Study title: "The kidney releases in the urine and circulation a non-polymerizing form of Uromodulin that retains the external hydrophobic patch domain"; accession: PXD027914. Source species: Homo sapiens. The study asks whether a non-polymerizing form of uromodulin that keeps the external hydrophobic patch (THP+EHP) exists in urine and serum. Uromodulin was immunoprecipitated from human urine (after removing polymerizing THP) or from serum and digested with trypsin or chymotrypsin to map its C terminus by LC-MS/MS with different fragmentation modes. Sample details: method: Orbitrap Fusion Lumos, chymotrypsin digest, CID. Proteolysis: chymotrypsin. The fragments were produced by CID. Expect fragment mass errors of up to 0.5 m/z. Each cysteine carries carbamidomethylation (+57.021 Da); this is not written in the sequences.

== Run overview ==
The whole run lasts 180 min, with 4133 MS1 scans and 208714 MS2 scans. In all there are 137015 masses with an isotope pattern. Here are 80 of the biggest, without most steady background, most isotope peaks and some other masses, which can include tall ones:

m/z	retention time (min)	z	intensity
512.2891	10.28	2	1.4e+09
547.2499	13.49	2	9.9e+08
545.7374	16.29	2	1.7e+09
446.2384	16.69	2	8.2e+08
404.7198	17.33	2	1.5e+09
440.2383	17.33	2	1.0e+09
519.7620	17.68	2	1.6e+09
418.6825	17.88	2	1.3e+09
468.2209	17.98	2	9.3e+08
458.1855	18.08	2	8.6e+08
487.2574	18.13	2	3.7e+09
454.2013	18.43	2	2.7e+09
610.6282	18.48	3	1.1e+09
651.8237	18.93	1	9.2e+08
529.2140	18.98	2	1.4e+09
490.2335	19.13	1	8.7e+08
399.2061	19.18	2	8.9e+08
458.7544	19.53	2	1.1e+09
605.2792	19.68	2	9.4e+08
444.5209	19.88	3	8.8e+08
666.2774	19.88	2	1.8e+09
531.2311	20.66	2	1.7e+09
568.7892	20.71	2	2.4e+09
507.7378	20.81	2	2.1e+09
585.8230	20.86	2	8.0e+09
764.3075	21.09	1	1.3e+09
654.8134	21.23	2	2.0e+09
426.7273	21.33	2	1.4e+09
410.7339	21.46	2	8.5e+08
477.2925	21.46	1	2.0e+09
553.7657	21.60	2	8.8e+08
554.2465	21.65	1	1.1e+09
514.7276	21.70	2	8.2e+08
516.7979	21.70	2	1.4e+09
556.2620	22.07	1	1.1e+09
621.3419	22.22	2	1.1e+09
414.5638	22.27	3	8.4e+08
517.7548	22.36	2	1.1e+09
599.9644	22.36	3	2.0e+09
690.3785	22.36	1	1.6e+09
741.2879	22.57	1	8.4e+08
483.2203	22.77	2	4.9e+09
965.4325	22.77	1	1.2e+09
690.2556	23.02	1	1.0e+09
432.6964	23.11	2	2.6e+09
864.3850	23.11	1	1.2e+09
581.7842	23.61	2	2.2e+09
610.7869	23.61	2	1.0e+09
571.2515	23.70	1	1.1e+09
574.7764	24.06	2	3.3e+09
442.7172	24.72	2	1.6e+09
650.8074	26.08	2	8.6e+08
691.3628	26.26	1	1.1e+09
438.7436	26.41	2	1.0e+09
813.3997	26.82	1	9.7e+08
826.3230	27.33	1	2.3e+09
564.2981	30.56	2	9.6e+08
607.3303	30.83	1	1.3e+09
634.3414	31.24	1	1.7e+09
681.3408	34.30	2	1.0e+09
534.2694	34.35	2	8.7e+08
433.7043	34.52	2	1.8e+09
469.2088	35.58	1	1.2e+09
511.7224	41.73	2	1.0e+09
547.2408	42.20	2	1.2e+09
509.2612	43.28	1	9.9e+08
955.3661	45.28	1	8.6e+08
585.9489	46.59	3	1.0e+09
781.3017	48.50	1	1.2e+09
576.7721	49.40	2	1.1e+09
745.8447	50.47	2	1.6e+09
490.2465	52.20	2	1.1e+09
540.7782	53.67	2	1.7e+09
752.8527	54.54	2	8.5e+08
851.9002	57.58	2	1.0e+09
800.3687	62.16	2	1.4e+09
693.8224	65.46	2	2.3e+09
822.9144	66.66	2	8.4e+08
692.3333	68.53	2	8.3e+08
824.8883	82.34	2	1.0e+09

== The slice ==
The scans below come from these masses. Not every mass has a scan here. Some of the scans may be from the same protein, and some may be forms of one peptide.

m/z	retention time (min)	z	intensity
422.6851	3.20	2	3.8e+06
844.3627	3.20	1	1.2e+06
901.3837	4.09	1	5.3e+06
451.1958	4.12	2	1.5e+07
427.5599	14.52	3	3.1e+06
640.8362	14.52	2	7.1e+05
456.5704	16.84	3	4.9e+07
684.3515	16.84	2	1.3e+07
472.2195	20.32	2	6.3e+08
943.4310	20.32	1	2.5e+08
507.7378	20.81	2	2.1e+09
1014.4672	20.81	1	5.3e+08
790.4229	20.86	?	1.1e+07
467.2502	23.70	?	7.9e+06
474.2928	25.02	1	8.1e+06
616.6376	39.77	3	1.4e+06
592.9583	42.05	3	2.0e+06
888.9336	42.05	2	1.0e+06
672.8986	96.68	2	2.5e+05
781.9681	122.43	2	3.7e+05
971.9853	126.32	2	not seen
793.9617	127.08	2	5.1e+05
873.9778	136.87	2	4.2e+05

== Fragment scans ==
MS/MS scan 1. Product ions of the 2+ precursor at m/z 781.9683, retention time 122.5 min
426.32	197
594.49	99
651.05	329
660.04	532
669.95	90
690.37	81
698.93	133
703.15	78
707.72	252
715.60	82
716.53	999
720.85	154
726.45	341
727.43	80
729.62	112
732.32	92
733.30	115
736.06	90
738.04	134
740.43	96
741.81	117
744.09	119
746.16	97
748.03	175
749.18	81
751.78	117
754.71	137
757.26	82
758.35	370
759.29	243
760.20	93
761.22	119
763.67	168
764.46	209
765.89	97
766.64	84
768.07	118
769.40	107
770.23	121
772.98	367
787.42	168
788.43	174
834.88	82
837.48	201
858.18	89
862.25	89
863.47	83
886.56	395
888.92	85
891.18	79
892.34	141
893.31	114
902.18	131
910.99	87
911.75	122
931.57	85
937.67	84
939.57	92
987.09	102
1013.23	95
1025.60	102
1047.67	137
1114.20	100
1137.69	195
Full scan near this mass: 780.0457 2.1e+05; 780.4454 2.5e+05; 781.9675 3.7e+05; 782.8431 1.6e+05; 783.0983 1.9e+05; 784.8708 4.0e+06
Assignment: RVGIPENAPIGTLLL
Match probability: 0.95
Matched peaks:
| m/z | ion |
|---|---|
| 726.45 | y7 |
| 1137.69 | y11 |
| 426.32 | b4 |
| 837.48 | b8 |
| 1047.67 | b10 |
| 660.04 | b13 2+ |
| 716.53 | b14 2+ |
| 772.98 | precursor-H2O 2+ |
| 727.43 | y7 M+1 |

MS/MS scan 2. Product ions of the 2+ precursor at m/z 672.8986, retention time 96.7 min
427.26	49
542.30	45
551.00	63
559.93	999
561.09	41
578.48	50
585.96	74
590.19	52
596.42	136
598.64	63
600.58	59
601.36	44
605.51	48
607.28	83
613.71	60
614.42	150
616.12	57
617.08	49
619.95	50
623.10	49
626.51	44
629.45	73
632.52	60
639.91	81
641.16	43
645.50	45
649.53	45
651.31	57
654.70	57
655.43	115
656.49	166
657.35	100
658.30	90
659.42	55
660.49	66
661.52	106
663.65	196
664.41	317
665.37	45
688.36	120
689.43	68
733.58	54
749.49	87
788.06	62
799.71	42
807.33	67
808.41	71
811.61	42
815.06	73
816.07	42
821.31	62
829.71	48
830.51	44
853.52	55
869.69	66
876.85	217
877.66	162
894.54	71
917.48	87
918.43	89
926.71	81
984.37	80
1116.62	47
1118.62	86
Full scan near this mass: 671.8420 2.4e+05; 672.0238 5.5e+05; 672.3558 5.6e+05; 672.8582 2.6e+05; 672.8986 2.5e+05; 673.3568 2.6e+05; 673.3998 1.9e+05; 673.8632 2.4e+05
Assignment: LLPVQVVTEHPL
Match probability: 0.99
Matched peaks:
| m/z | ion |
|---|---|
| 596.42 | y5 |
| 1118.62 | y10 |
| 559.93 | y10 2+ |
| 749.49 | b7 |
| 1116.62 | b10 |
| 632.52 | b6-H2O |
| 607.28 | b11 2+ or y11-H2O 2+ |
| 663.65 | precursor-H2O 2+ |

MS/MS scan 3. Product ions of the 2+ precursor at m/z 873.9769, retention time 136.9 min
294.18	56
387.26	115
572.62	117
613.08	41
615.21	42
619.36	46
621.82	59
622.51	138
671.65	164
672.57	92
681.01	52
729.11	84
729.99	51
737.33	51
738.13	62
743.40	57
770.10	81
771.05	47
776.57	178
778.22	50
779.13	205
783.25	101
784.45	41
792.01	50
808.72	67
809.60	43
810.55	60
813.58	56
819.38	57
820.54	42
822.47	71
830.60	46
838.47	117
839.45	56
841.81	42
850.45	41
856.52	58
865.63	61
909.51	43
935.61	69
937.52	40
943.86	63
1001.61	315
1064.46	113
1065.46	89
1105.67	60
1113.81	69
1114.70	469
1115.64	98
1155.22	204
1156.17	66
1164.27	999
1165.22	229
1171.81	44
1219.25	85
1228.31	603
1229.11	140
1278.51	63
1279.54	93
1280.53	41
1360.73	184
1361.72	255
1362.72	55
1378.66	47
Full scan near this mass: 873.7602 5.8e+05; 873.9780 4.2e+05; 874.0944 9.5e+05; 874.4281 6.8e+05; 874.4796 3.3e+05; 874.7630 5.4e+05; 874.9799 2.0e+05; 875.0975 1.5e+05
Assignment: CLLPVQVVTEHPLEL
Match probability: 0.55
Matched peaks:
| m/z | ion |
|---|---|
| 737.33 | y6 |
| 838.47 | y7 |
| 937.52 | y8 |
| 1164.27 | y10 |
| 1360.73 | y12 |
| 681.01 | y12 2+ |
| 387.26 | b3 |
| 810.55 | b7 |
| 909.51 | b8 |
| 839.45 | y7 M+1 |
| 1165.22 | y10 M+1 |

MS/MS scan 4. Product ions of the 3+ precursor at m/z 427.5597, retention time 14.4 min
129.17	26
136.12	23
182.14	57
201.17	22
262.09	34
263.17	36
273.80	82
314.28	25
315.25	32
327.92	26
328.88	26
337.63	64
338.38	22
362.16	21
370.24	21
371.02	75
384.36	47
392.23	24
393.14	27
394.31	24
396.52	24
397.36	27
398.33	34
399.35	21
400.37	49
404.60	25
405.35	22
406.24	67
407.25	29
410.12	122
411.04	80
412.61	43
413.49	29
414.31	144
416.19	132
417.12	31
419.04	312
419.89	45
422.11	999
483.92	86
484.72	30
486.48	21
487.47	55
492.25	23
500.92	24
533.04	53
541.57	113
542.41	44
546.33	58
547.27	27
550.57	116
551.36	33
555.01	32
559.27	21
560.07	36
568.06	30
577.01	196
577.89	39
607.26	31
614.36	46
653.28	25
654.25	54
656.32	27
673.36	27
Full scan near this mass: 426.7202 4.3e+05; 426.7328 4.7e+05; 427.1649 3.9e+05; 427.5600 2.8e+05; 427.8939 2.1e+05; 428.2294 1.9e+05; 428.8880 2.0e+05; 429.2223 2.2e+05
Assignment: KADYEKHKVY
Match probability: 0.99
Matched peaks:
| m/z | ion |
|---|---|
| 546.33 | y4 |
| 273.80 | y4 2+ |
| 483.92 | y7 2+ |
| 577.01 | y9 2+ |
| 315.25 | b3 |
| 607.26 | b5 |
| 550.57 | b9 2+ |
| 541.57 | y8 2+ or b9-H2O 2+ |
| 136.12 | Imm-Y |
| 547.27 | y4 M+1 |

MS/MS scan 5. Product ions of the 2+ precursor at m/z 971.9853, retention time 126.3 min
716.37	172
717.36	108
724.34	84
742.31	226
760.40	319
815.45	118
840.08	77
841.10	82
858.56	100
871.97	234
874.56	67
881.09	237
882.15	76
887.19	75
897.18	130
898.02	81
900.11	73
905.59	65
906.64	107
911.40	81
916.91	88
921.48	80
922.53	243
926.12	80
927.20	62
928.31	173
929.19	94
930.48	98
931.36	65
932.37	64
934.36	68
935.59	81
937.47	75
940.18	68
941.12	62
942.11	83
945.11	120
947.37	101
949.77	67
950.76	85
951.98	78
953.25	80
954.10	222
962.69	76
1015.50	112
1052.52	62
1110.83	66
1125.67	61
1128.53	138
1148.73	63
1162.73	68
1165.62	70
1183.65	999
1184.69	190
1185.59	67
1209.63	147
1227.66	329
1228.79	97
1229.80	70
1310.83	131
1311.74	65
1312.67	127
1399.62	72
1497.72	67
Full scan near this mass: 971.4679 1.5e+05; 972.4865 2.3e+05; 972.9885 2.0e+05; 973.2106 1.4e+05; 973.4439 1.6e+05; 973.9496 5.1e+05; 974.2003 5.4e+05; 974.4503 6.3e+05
Assignment: SVVEESEPGTLVGNVAQDL
Match probability: 0.90
Matched peaks:
| m/z | ion |
|---|---|
| 716.37 | y7 |
| 815.45 | y8 |
| 1183.65 | y12 |
| 1312.67 | y13 |
| 1399.62 | y14 |
| 760.40 | b7 |
| 1015.50 | b10 |
| 1128.53 | b11 |
| 1227.66 | b12 |
| 1497.72 | b15 |
| 1165.62 | y12-H2O |
| 742.31 | b7-H2O |
| 1209.63 | b12-H2O |
| 1184.69 | y12 M+1 |
| 1228.79 | b12 M+1 |

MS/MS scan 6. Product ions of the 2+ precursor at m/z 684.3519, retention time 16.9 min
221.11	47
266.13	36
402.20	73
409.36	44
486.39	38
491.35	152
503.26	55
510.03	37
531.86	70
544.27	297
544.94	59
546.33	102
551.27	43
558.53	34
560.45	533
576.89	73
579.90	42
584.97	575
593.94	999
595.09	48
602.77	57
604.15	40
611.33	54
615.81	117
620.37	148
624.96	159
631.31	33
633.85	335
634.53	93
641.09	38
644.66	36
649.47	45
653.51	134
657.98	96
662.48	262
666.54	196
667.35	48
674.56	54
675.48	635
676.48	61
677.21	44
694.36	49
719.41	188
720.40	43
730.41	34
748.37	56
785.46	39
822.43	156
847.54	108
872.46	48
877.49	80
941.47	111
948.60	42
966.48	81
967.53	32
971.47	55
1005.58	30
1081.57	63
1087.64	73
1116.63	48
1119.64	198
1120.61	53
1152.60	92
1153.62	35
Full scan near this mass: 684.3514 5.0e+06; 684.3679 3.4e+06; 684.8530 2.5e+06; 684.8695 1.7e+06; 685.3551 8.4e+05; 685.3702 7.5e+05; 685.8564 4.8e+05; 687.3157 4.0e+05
Against scan 4, this peptide measures about 87.03 Da heavier. The peaks in common include scan 4's y4 and y9 2+. Shifted by that mass, divided by the ion's charge: that scan's b3 to 402.20 (b4 here), b5 to 694.36 (b6 here), b9 2+ to 593.94 (b10 2+ here).
Assignment: SKADYEKHKVY
Match probability: 0.99
Matched peaks:
| m/z | ion |
|---|---|
| 409.36 | y3 |
| 546.33 | y4 |
| 674.56 | y5 |
| 966.48 | y7 |
| 1081.57 | y8 |
| 1152.60 | y9 |
| 576.89 | y9 2+ |
| 402.20 | b4 |
| 694.36 | b6 |
| 822.43 | b7 |
| 1087.64 | b9 |
| 544.27 | b9 2+ |
| 593.94 | b10 2+ |
| 785.46 | y6-H2O |
| 948.60 | y7-H2O |
| 677.21 | b6-NH3 |
| 941.47 | b8-H2O |
| 584.97 | b10-H2O 2+ |
| 675.48 | precursor-H2O 2+ |
| 967.53 | y7 M+1 |
| 1153.62 | y9 M+1 |

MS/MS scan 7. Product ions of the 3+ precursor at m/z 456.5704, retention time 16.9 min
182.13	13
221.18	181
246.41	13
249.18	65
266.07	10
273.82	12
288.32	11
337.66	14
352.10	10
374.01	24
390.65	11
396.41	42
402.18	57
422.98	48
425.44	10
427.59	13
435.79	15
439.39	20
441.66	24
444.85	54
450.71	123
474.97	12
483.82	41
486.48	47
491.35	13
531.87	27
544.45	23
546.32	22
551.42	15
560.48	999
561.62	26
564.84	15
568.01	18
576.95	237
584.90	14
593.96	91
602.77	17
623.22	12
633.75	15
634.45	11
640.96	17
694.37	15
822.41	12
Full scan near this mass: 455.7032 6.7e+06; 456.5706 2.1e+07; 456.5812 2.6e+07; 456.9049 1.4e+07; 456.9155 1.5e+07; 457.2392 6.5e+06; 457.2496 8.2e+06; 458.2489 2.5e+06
The same neutral mass as scan 6, in a different charge state and at about the same time. Recurring here: that scan's b9 2+, b10 2+, y4 and y9 2+.
Assignment: SKADYEKHKVY
Match probability: 0.99
Matched peaks:
| m/z | ion |
|---|---|
| 546.32 | y4 |
| 483.82 | y7 2+ |
| 576.95 | y9 2+ |
| 544.45 | b9 2+ |
| 593.96 | b10 2+ |
| 396.41 | b10 3+ |
| 450.71 | precursor-H2O 3+ |

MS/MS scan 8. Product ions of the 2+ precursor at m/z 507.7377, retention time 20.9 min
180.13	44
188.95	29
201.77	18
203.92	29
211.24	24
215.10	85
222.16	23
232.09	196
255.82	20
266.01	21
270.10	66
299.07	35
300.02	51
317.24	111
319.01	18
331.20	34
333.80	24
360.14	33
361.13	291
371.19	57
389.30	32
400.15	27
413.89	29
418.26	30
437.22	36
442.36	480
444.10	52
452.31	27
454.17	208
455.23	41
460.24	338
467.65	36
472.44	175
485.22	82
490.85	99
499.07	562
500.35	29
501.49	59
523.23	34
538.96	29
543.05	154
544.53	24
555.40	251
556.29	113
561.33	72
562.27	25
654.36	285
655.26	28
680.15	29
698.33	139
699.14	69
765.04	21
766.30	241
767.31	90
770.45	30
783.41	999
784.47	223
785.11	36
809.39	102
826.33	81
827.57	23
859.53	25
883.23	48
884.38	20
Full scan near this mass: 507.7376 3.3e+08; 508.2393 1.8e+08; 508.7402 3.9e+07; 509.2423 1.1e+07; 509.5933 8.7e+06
Assignment: ACEVTHQGL
Match probability: 0.99
Matched peaks:
| m/z | ion |
|---|---|
| 317.24 | y3 |
| 454.17 | y4 |
| 555.40 | y5 |
| 654.36 | y6 |
| 783.41 | y7 |
| 472.44 | y8 2+ |
| 232.09 | b2 |
| 361.13 | b3 |
| 460.24 | b4 |
| 561.33 | b5 |
| 698.33 | b6 |
| 826.33 | b7 |
| 442.36 | b8 2+ |
| 437.22 | y4-NH3 |
| 766.30 | y7-NH3 |
| 215.10 | b2-NH3 |
| 809.39 | b7-NH3 |
| 499.07 | precursor-H2O 2+ |
| 455.23 | y4 M+1 |
| 556.29 | y5 M+1 |
| 562.27 | b5 M+1 |
| 655.26 | y6 M+1 |
| 699.14 | b6 M+1 |
| 767.31 | y7-NH3 M+1 |
| 784.47 | y7 M+1 |

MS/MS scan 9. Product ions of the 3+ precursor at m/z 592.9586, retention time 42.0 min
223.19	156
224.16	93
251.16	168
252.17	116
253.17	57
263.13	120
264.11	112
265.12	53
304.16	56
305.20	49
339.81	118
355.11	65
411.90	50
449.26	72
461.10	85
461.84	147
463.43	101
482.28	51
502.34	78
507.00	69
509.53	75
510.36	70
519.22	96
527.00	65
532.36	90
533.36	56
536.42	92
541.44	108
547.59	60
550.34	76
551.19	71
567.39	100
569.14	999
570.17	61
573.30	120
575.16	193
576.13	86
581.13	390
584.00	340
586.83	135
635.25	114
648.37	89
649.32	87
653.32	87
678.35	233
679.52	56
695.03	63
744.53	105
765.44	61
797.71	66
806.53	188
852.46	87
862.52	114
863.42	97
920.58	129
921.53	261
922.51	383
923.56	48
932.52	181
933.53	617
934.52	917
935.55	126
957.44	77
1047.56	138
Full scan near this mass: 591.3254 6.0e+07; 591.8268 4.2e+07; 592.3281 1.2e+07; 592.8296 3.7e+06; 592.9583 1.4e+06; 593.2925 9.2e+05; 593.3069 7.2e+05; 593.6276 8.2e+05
Assignment: CEVTHQGLSSPVTKSF
Match probability: 0.99
Matched peaks:
| m/z | ion |
|---|---|
| 482.28 | y4 |
| 581.13 | y5 |
| 678.35 | y6 |
| 339.81 | y6 2+ |
| 765.44 | y7 |
| 852.46 | y8 |
| 695.03 | y13 2+ |
| 744.53 | y14 2+ |
| 463.43 | b8 2+ |
| 507.00 | b9 2+ |
| 550.34 | b10 2+ |
| 648.37 | b12 2+ |
| 806.53 | b15 2+ |
| 541.44 | b10-H2O 2+ |
| 679.52 | y6 M+1 |

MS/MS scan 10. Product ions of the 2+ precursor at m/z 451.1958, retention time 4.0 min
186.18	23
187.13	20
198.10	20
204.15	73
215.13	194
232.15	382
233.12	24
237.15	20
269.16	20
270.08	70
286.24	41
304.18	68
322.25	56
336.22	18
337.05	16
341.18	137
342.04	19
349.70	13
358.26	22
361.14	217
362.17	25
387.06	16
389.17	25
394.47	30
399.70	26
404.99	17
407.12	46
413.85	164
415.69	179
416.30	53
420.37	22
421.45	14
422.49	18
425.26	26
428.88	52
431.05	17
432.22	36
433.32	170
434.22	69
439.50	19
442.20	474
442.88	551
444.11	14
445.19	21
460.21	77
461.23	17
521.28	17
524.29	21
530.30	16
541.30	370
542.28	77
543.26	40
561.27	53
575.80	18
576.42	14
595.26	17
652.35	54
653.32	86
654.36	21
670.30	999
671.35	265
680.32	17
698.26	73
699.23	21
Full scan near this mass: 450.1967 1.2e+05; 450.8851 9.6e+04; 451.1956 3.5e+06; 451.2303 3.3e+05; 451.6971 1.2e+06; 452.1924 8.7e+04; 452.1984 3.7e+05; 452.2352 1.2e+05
Against scan 8, this peptide measures about 113.08 Da lighter. Recurring here: that scan's b2, b3, b4, b5 and b6. Shifted by that mass, divided by the ion's charge: that scan's y4 to 341.18 (y3 here), y6 to 541.30 (y5 here), y7 to 670.30 (y6 here), y8 2+ to 415.69 (y7 2+ here).
Assignment: ACEVTHQG
Match probability: 0.99
Matched peaks:
| m/z | ion |
|---|---|
| 341.18 | y3 |
| 541.30 | y5 |
| 670.30 | y6 |
| 415.69 | y7 2+ |
| 232.15 | b2 |
| 361.14 | b3 |
| 460.21 | b4 |
| 561.27 | b5 |
| 698.26 | b6 |
| 413.85 | b7 2+ |
| 186.18 | y2-H2O |
| 425.26 | y4-NH3 |
| 524.29 | y5-NH3 |
| 652.35 | y6-H2O |
| 653.32 | y6-NH3 |
| 432.22 | a4 |
| 362.17 | b3 M+1 |
| 461.23 | b4 M+1 |
| 542.28 | y5 M+1 |
| 654.36 | y6-NH3 M+1 |
| 671.35 | y6 M+1 |
| 699.23 | b6 M+1 |

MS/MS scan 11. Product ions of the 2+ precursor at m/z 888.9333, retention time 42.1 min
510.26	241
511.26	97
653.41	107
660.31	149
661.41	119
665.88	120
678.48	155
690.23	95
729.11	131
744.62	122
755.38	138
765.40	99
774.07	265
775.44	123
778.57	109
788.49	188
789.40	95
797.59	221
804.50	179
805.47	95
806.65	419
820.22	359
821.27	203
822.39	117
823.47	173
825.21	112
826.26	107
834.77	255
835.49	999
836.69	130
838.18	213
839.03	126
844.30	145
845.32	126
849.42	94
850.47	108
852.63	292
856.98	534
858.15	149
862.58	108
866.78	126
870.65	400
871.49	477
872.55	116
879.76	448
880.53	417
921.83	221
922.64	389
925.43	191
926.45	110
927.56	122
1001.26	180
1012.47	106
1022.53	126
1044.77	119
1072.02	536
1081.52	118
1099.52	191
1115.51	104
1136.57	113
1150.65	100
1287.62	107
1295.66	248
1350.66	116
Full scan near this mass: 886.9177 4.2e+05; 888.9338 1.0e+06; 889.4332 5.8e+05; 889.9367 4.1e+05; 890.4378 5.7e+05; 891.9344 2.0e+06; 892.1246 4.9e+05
Same neutral mass as scan 9, in a different charge state and at about the same time. Shared peaks include scan 9's b15 2+, y6, y7, y8 and y14 2+.
Assignment: CEVTHQGLSSPVTKSF
Match probability: 0.99
Matched peaks:
| m/z | ion |
|---|---|
| 678.48 | y6 |
| 765.40 | y7 |
| 852.63 | y8 |
| 1022.53 | y10 |
| 1150.65 | y11 |
| 1287.62 | y12 |
| 744.62 | y14 2+ |
| 755.38 | b6 |
| 925.43 | b8 |
| 1012.47 | b9 |
| 1099.52 | b10 |
| 1295.66 | b12 |
| 806.65 | b15 2+ |
| 1081.52 | b10-H2O |
| 879.76 | precursor-H2O 2+ |
| 926.45 | b8 M+1 |

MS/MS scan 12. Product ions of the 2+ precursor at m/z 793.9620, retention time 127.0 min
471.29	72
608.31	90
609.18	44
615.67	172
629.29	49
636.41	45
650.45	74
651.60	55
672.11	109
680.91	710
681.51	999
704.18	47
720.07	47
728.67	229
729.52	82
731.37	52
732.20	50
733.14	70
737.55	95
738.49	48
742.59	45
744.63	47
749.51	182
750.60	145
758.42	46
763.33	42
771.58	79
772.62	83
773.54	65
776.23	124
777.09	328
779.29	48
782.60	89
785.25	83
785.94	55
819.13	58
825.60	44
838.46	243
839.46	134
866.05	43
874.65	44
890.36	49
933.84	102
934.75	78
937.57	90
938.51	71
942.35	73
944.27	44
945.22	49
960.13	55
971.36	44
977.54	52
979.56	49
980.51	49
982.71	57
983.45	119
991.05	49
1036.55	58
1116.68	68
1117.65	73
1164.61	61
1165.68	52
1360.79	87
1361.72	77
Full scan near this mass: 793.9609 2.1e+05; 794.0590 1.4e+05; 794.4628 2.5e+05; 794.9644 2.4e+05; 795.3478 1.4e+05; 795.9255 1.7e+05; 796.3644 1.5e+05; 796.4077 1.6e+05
Against scan 2, this peptide measures about 242.13 Da heavier. Shared peaks include that scan's b7 and b10. Moved by the same mass, divided by the ion's charge: scan 2's y5 to 838.46 (y7 here), y10 to 1360.79 (y12 here), y10 2+ to 680.91 (y12 2+ here).
Assignment: LLPVQVVTEHPLEL
Match probability: 0.99
Matched peaks:
| m/z | ion |
|---|---|
| 471.29 | y4 |
| 608.31 | y5 |
| 838.46 | y7 |
| 937.57 | y8 |
| 1036.55 | y9 |
| 1164.61 | y10 |
| 1360.79 | y12 |
| 680.91 | y12 2+ |
| 650.45 | b6 |
| 749.51 | b7 |
| 979.56 | b9 |
| 1116.68 | b10 |
| 672.11 | y12-H2O 2+ |
| 728.67 | b13 2+ or y13-H2O 2+ |
| 737.55 | y6 or y13 2+ |
| 785.25 | precursor-H2O 2+ |
| 609.18 | y5 M+1 |
| 839.46 | y7 M+1 |
| 1165.68 | y10 M+1 |
| 1361.72 | y12 M+1 |

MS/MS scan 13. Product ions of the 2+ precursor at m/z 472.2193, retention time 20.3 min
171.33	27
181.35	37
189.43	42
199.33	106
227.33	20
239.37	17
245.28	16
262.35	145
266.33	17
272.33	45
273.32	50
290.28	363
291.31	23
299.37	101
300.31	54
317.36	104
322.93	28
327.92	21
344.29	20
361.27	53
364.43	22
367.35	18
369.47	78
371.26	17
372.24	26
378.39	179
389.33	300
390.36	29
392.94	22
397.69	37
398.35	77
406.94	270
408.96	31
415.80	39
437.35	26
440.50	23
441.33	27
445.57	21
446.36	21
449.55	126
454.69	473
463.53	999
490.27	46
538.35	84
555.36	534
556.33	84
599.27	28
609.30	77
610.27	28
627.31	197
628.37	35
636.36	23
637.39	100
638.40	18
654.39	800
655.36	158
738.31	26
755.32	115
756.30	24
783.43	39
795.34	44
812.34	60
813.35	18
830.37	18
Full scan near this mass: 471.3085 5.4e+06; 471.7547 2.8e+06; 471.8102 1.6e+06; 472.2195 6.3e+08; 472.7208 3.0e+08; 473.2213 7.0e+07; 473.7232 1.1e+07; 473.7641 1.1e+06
Against scan 8, the neutral mass is about 71.04 Da lighter. Shared peaks include that scan's y3, y5, y6 and y7. Moved by the same mass: that scan's b3 to 290.28 (b2 here), b4 to 389.33 (b3 here), b5 to 490.27 (b4 here), b6 to 627.31 (b5 here), b7 to 755.32 (b6 here).
Assignment: CEVTHQGL
Match probability: 0.99
Matched peaks:
| m/z | ion |
|---|---|
| 317.36 | y3 |
| 454.69 | y4 |
| 555.36 | y5 |
| 654.39 | y6 |
| 783.43 | y7 |
| 290.28 | b2 |
| 389.33 | b3 |
| 490.27 | b4 |
| 627.31 | b5 |
| 755.32 | b6 |
| 378.39 | b6 2+ |
| 812.34 | b7 |
| 406.94 | b7 2+ |
| 299.37 | y3-H2O |
| 437.35 | y4-NH3 |
| 538.35 | y5-NH3 |
| 636.36 | y6-H2O |
| 637.39 | y6-NH3 |
| 609.30 | b5-H2O |
| 738.31 | b6-NH3 |
| 795.34 | b7-NH3 |
| 262.35 | a2 |
| 361.27 | a3 |
| 463.53 | precursor-H2O 2+ |
| 390.36 | b3 M+1 |
| 556.33 | y5 M+1 |
| 610.27 | b5-H2O M+1 |
| 628.37 | b5 M+1 |
| 638.40 | y6-NH3 M+1 |
| 655.36 | y6 M+1 |
| 756.30 | b6 M+1 |
| 813.35 | b7 M+1 |

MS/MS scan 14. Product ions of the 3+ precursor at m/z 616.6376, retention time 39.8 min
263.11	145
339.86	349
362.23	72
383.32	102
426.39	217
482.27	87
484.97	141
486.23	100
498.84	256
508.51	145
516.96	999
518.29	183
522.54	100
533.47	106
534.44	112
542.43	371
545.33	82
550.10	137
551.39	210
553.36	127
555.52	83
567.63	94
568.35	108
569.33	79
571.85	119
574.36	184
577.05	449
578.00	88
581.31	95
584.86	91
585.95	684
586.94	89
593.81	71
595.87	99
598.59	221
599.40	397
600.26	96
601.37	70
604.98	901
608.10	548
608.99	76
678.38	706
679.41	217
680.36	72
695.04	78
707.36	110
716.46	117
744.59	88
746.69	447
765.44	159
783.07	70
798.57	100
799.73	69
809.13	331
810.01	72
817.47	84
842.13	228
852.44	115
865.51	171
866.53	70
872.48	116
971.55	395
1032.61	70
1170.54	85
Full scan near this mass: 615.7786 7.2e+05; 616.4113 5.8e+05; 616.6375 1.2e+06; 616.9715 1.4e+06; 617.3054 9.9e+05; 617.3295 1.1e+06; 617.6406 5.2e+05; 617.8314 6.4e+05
Relative to scan 9, the neutral mass is about 71.04 Da heavier. Shared peaks include that scan's y4, y5, y6, y6 2+, y7, y8, y13 2+ and y14 2+. Moved by the same mass, divided by the ion's charge: that scan's b8 2+ to 498.84 (b9 2+ here), b9 2+ to 542.43 (b10 2+ here), b10 2+ to 585.95 (b11 2+ here), b15 2+ to 842.13 (b16 2+ here).
Assignment: ACEVTHQGLSSPVTKSF
Match probability: 0.99
Matched peaks:
| m/z | ion |
|---|---|
| 482.27 | y4 |
| 581.31 | y5 |
| 678.38 | y6 |
| 339.86 | y6 2+ |
| 765.44 | y7 |
| 383.32 | y7 2+ |
| 852.44 | y8 |
| 695.04 | y13 2+ |
| 744.59 | y14 2+ |
| 809.13 | y15 2+ |
| 498.84 | b9 2+ |
| 542.43 | b10 2+ |
| 1170.54 | b11 |
| 585.95 | b11 2+ |
| 798.57 | b15 2+ |
| 842.13 | b16 2+ |
| 577.05 | b11-H2O 2+ |
| 679.41 | y6 M+1 |

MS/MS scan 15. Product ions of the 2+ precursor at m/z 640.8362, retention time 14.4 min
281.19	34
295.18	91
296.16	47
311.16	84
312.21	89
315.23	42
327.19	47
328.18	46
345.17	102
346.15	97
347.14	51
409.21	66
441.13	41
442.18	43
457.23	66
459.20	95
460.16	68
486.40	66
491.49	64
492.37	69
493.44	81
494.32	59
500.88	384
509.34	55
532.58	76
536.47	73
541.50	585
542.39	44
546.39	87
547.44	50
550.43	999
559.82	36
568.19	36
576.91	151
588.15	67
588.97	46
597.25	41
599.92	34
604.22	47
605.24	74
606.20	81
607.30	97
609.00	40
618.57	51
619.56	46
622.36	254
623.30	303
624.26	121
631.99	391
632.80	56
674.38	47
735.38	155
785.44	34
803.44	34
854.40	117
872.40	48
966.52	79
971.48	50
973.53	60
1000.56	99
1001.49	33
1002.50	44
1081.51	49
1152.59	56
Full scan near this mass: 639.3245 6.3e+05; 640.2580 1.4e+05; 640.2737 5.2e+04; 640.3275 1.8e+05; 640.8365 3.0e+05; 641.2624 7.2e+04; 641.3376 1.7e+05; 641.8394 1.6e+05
The same neutral mass as scan 4, in a different charge state and at about the same time. The peaks in common include scan 4's b3, b5, b9 2+, y4 and y9 2+.
Assignment: KADYEKHKVY
Match probability: 0.99
Matched peaks:
| m/z | ion |
|---|---|
| 281.19 | y2 |
| 409.21 | y3 |
| 546.39 | y4 |
| 674.38 | y5 |
| 803.44 | y6 |
| 966.52 | y7 |
| 541.50 | y8 2+ |
| 1152.59 | y9 |
| 576.91 | y9 2+ |
| 315.23 | b3 |
| 607.30 | b5 |
| 735.38 | b6 |
| 872.40 | b7 |
| 1000.56 | b8 |
| 500.88 | b8 2+ |
| 550.43 | b9 2+ |
| 785.44 | y6-H2O |
| 854.40 | b7-H2O |
| 631.99 | precursor-H2O 2+ |
| 1001.49 | b8 M+1 |

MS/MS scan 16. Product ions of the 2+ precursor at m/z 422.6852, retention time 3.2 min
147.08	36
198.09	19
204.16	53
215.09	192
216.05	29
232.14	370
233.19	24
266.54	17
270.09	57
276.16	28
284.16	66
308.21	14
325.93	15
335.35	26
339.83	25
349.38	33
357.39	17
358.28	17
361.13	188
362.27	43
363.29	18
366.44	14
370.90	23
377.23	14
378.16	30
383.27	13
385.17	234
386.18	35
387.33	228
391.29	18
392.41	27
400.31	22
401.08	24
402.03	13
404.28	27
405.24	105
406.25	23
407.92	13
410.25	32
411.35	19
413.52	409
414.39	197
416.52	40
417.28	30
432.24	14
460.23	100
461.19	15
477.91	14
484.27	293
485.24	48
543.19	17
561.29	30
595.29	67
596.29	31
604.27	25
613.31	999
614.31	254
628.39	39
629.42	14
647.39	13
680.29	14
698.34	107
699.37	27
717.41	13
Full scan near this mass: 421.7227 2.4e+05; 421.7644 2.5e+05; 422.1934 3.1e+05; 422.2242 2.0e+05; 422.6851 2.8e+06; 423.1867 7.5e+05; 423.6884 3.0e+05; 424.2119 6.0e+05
Relative to scan 10, this peptide measures about 57.02 Da lighter. The peaks in common include that scan's b2, b3, b4, b5 and b6. Shifted by that mass, divided by the ion's charge: scan 10's y3 to 284.16 (y2 here), y5 to 484.27 (y4 here), y6 to 613.31 (y5 here), y7 2+ to 387.33 (y6 2+ here).
Assignment: ACEVTHQ
Match probability: 0.99
Matched peaks:
| m/z | ion |
|---|---|
| 147.08 | y1 |
| 284.16 | y2 |
| 385.17 | y3 |
| 484.27 | y4 |
| 613.31 | y5 |
| 387.33 | y6 2+ |
| 232.14 | b2 |
| 361.13 | b3 |
| 460.23 | b4 |
| 561.29 | b5 |
| 698.34 | b6 |
| 595.29 | y5-H2O |
| 215.09 | b2-NH3 |
| 204.16 | a2 |
| 413.52 | precursor-H2O 2+ |
| 362.27 | b3 M+1 |
| 386.18 | y3 M+1 |
| 461.19 | b4 M+1 |
| 485.24 | y4 M+1 |
| 614.31 | y5 M+1 |
| 699.37 | b6 M+1 |

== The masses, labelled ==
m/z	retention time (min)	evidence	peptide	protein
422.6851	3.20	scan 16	ACEVTHQ	Immunoglobulin kappa light chain (P0DOX7) (or a close relative)
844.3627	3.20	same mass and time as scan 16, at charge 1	ACEVTHQ	Immunoglobulin kappa light chain (P0DOX7) (or a close relative)
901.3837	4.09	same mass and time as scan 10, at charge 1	ACEVTHQG	Immunoglobulin kappa light chain (P0DOX7) (or a close relative)
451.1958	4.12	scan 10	ACEVTHQG	Immunoglobulin kappa light chain (P0DOX7) (or a close relative)
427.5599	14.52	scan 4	KADYEKHKVY	Immunoglobulin kappa light chain (P0DOX7) (or a close relative)
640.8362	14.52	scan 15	KADYEKHKVY	Immunoglobulin kappa light chain (P0DOX7) (or a close relative)
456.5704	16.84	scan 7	SKADYEKHKVY	Immunoglobulin kappa light chain (P0DOX7) (or a close relative)
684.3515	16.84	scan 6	SKADYEKHKVY	Immunoglobulin kappa light chain (P0DOX7) (or a close relative)
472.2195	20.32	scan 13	CEVTHQGL	Immunoglobulin kappa light chain (P0DOX7) (or a close relative)
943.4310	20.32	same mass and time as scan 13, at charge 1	CEVTHQGL	Immunoglobulin kappa light chain (P0DOX7) (or a close relative)
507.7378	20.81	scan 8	ACEVTHQGL	Immunoglobulin kappa light chain (P0DOX7) (or a close relative)
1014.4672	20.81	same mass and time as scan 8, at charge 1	ACEVTHQGL	Immunoglobulin kappa light chain (P0DOX7) (or a close relative)
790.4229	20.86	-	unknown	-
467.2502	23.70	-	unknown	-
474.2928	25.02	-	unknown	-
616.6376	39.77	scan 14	ACEVTHQGLSSPVTKSF	Immunoglobulin kappa light chain (P0DOX7) (or a close relative)
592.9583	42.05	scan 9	CEVTHQGLSSPVTKSF	Immunoglobulin kappa light chain (P0DOX7) (or a close relative)
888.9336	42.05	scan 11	CEVTHQGLSSPVTKSF	Immunoglobulin kappa light chain (P0DOX7) (or a close relative)
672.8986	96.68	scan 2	LLPVQVVTEHPL	PCDHGC5
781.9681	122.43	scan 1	RVGIPENAPIGTLLL	PCDHGC5
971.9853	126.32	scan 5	SVVEESEPGTLVGNVAQDL	PCDHGC5
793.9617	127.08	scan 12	LLPVQVVTEHPLEL	PCDHGC5
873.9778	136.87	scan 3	CLLPVQVVTEHPLEL (uncertain)	PCDHGC5, if the peptide is right

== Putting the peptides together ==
- Scans 1, 2, 5 and 12: 4 peptides of Protocadherin gamma-C5 (PCDHGC5, Q9Y5F6). These scans cover residues 34-52, 103-116 and 248-262 of its 944 residues. Scan 3 may belong here too.
- Scans 4, 6, 7, 8, 9, 10, 11, 13, 14, 15 and 16: 8 peptides of Immunoglobulin kappa light chain (P0DOX7). These scans cover residues 182-209 of its 214 residues. Each could also come from a close relative.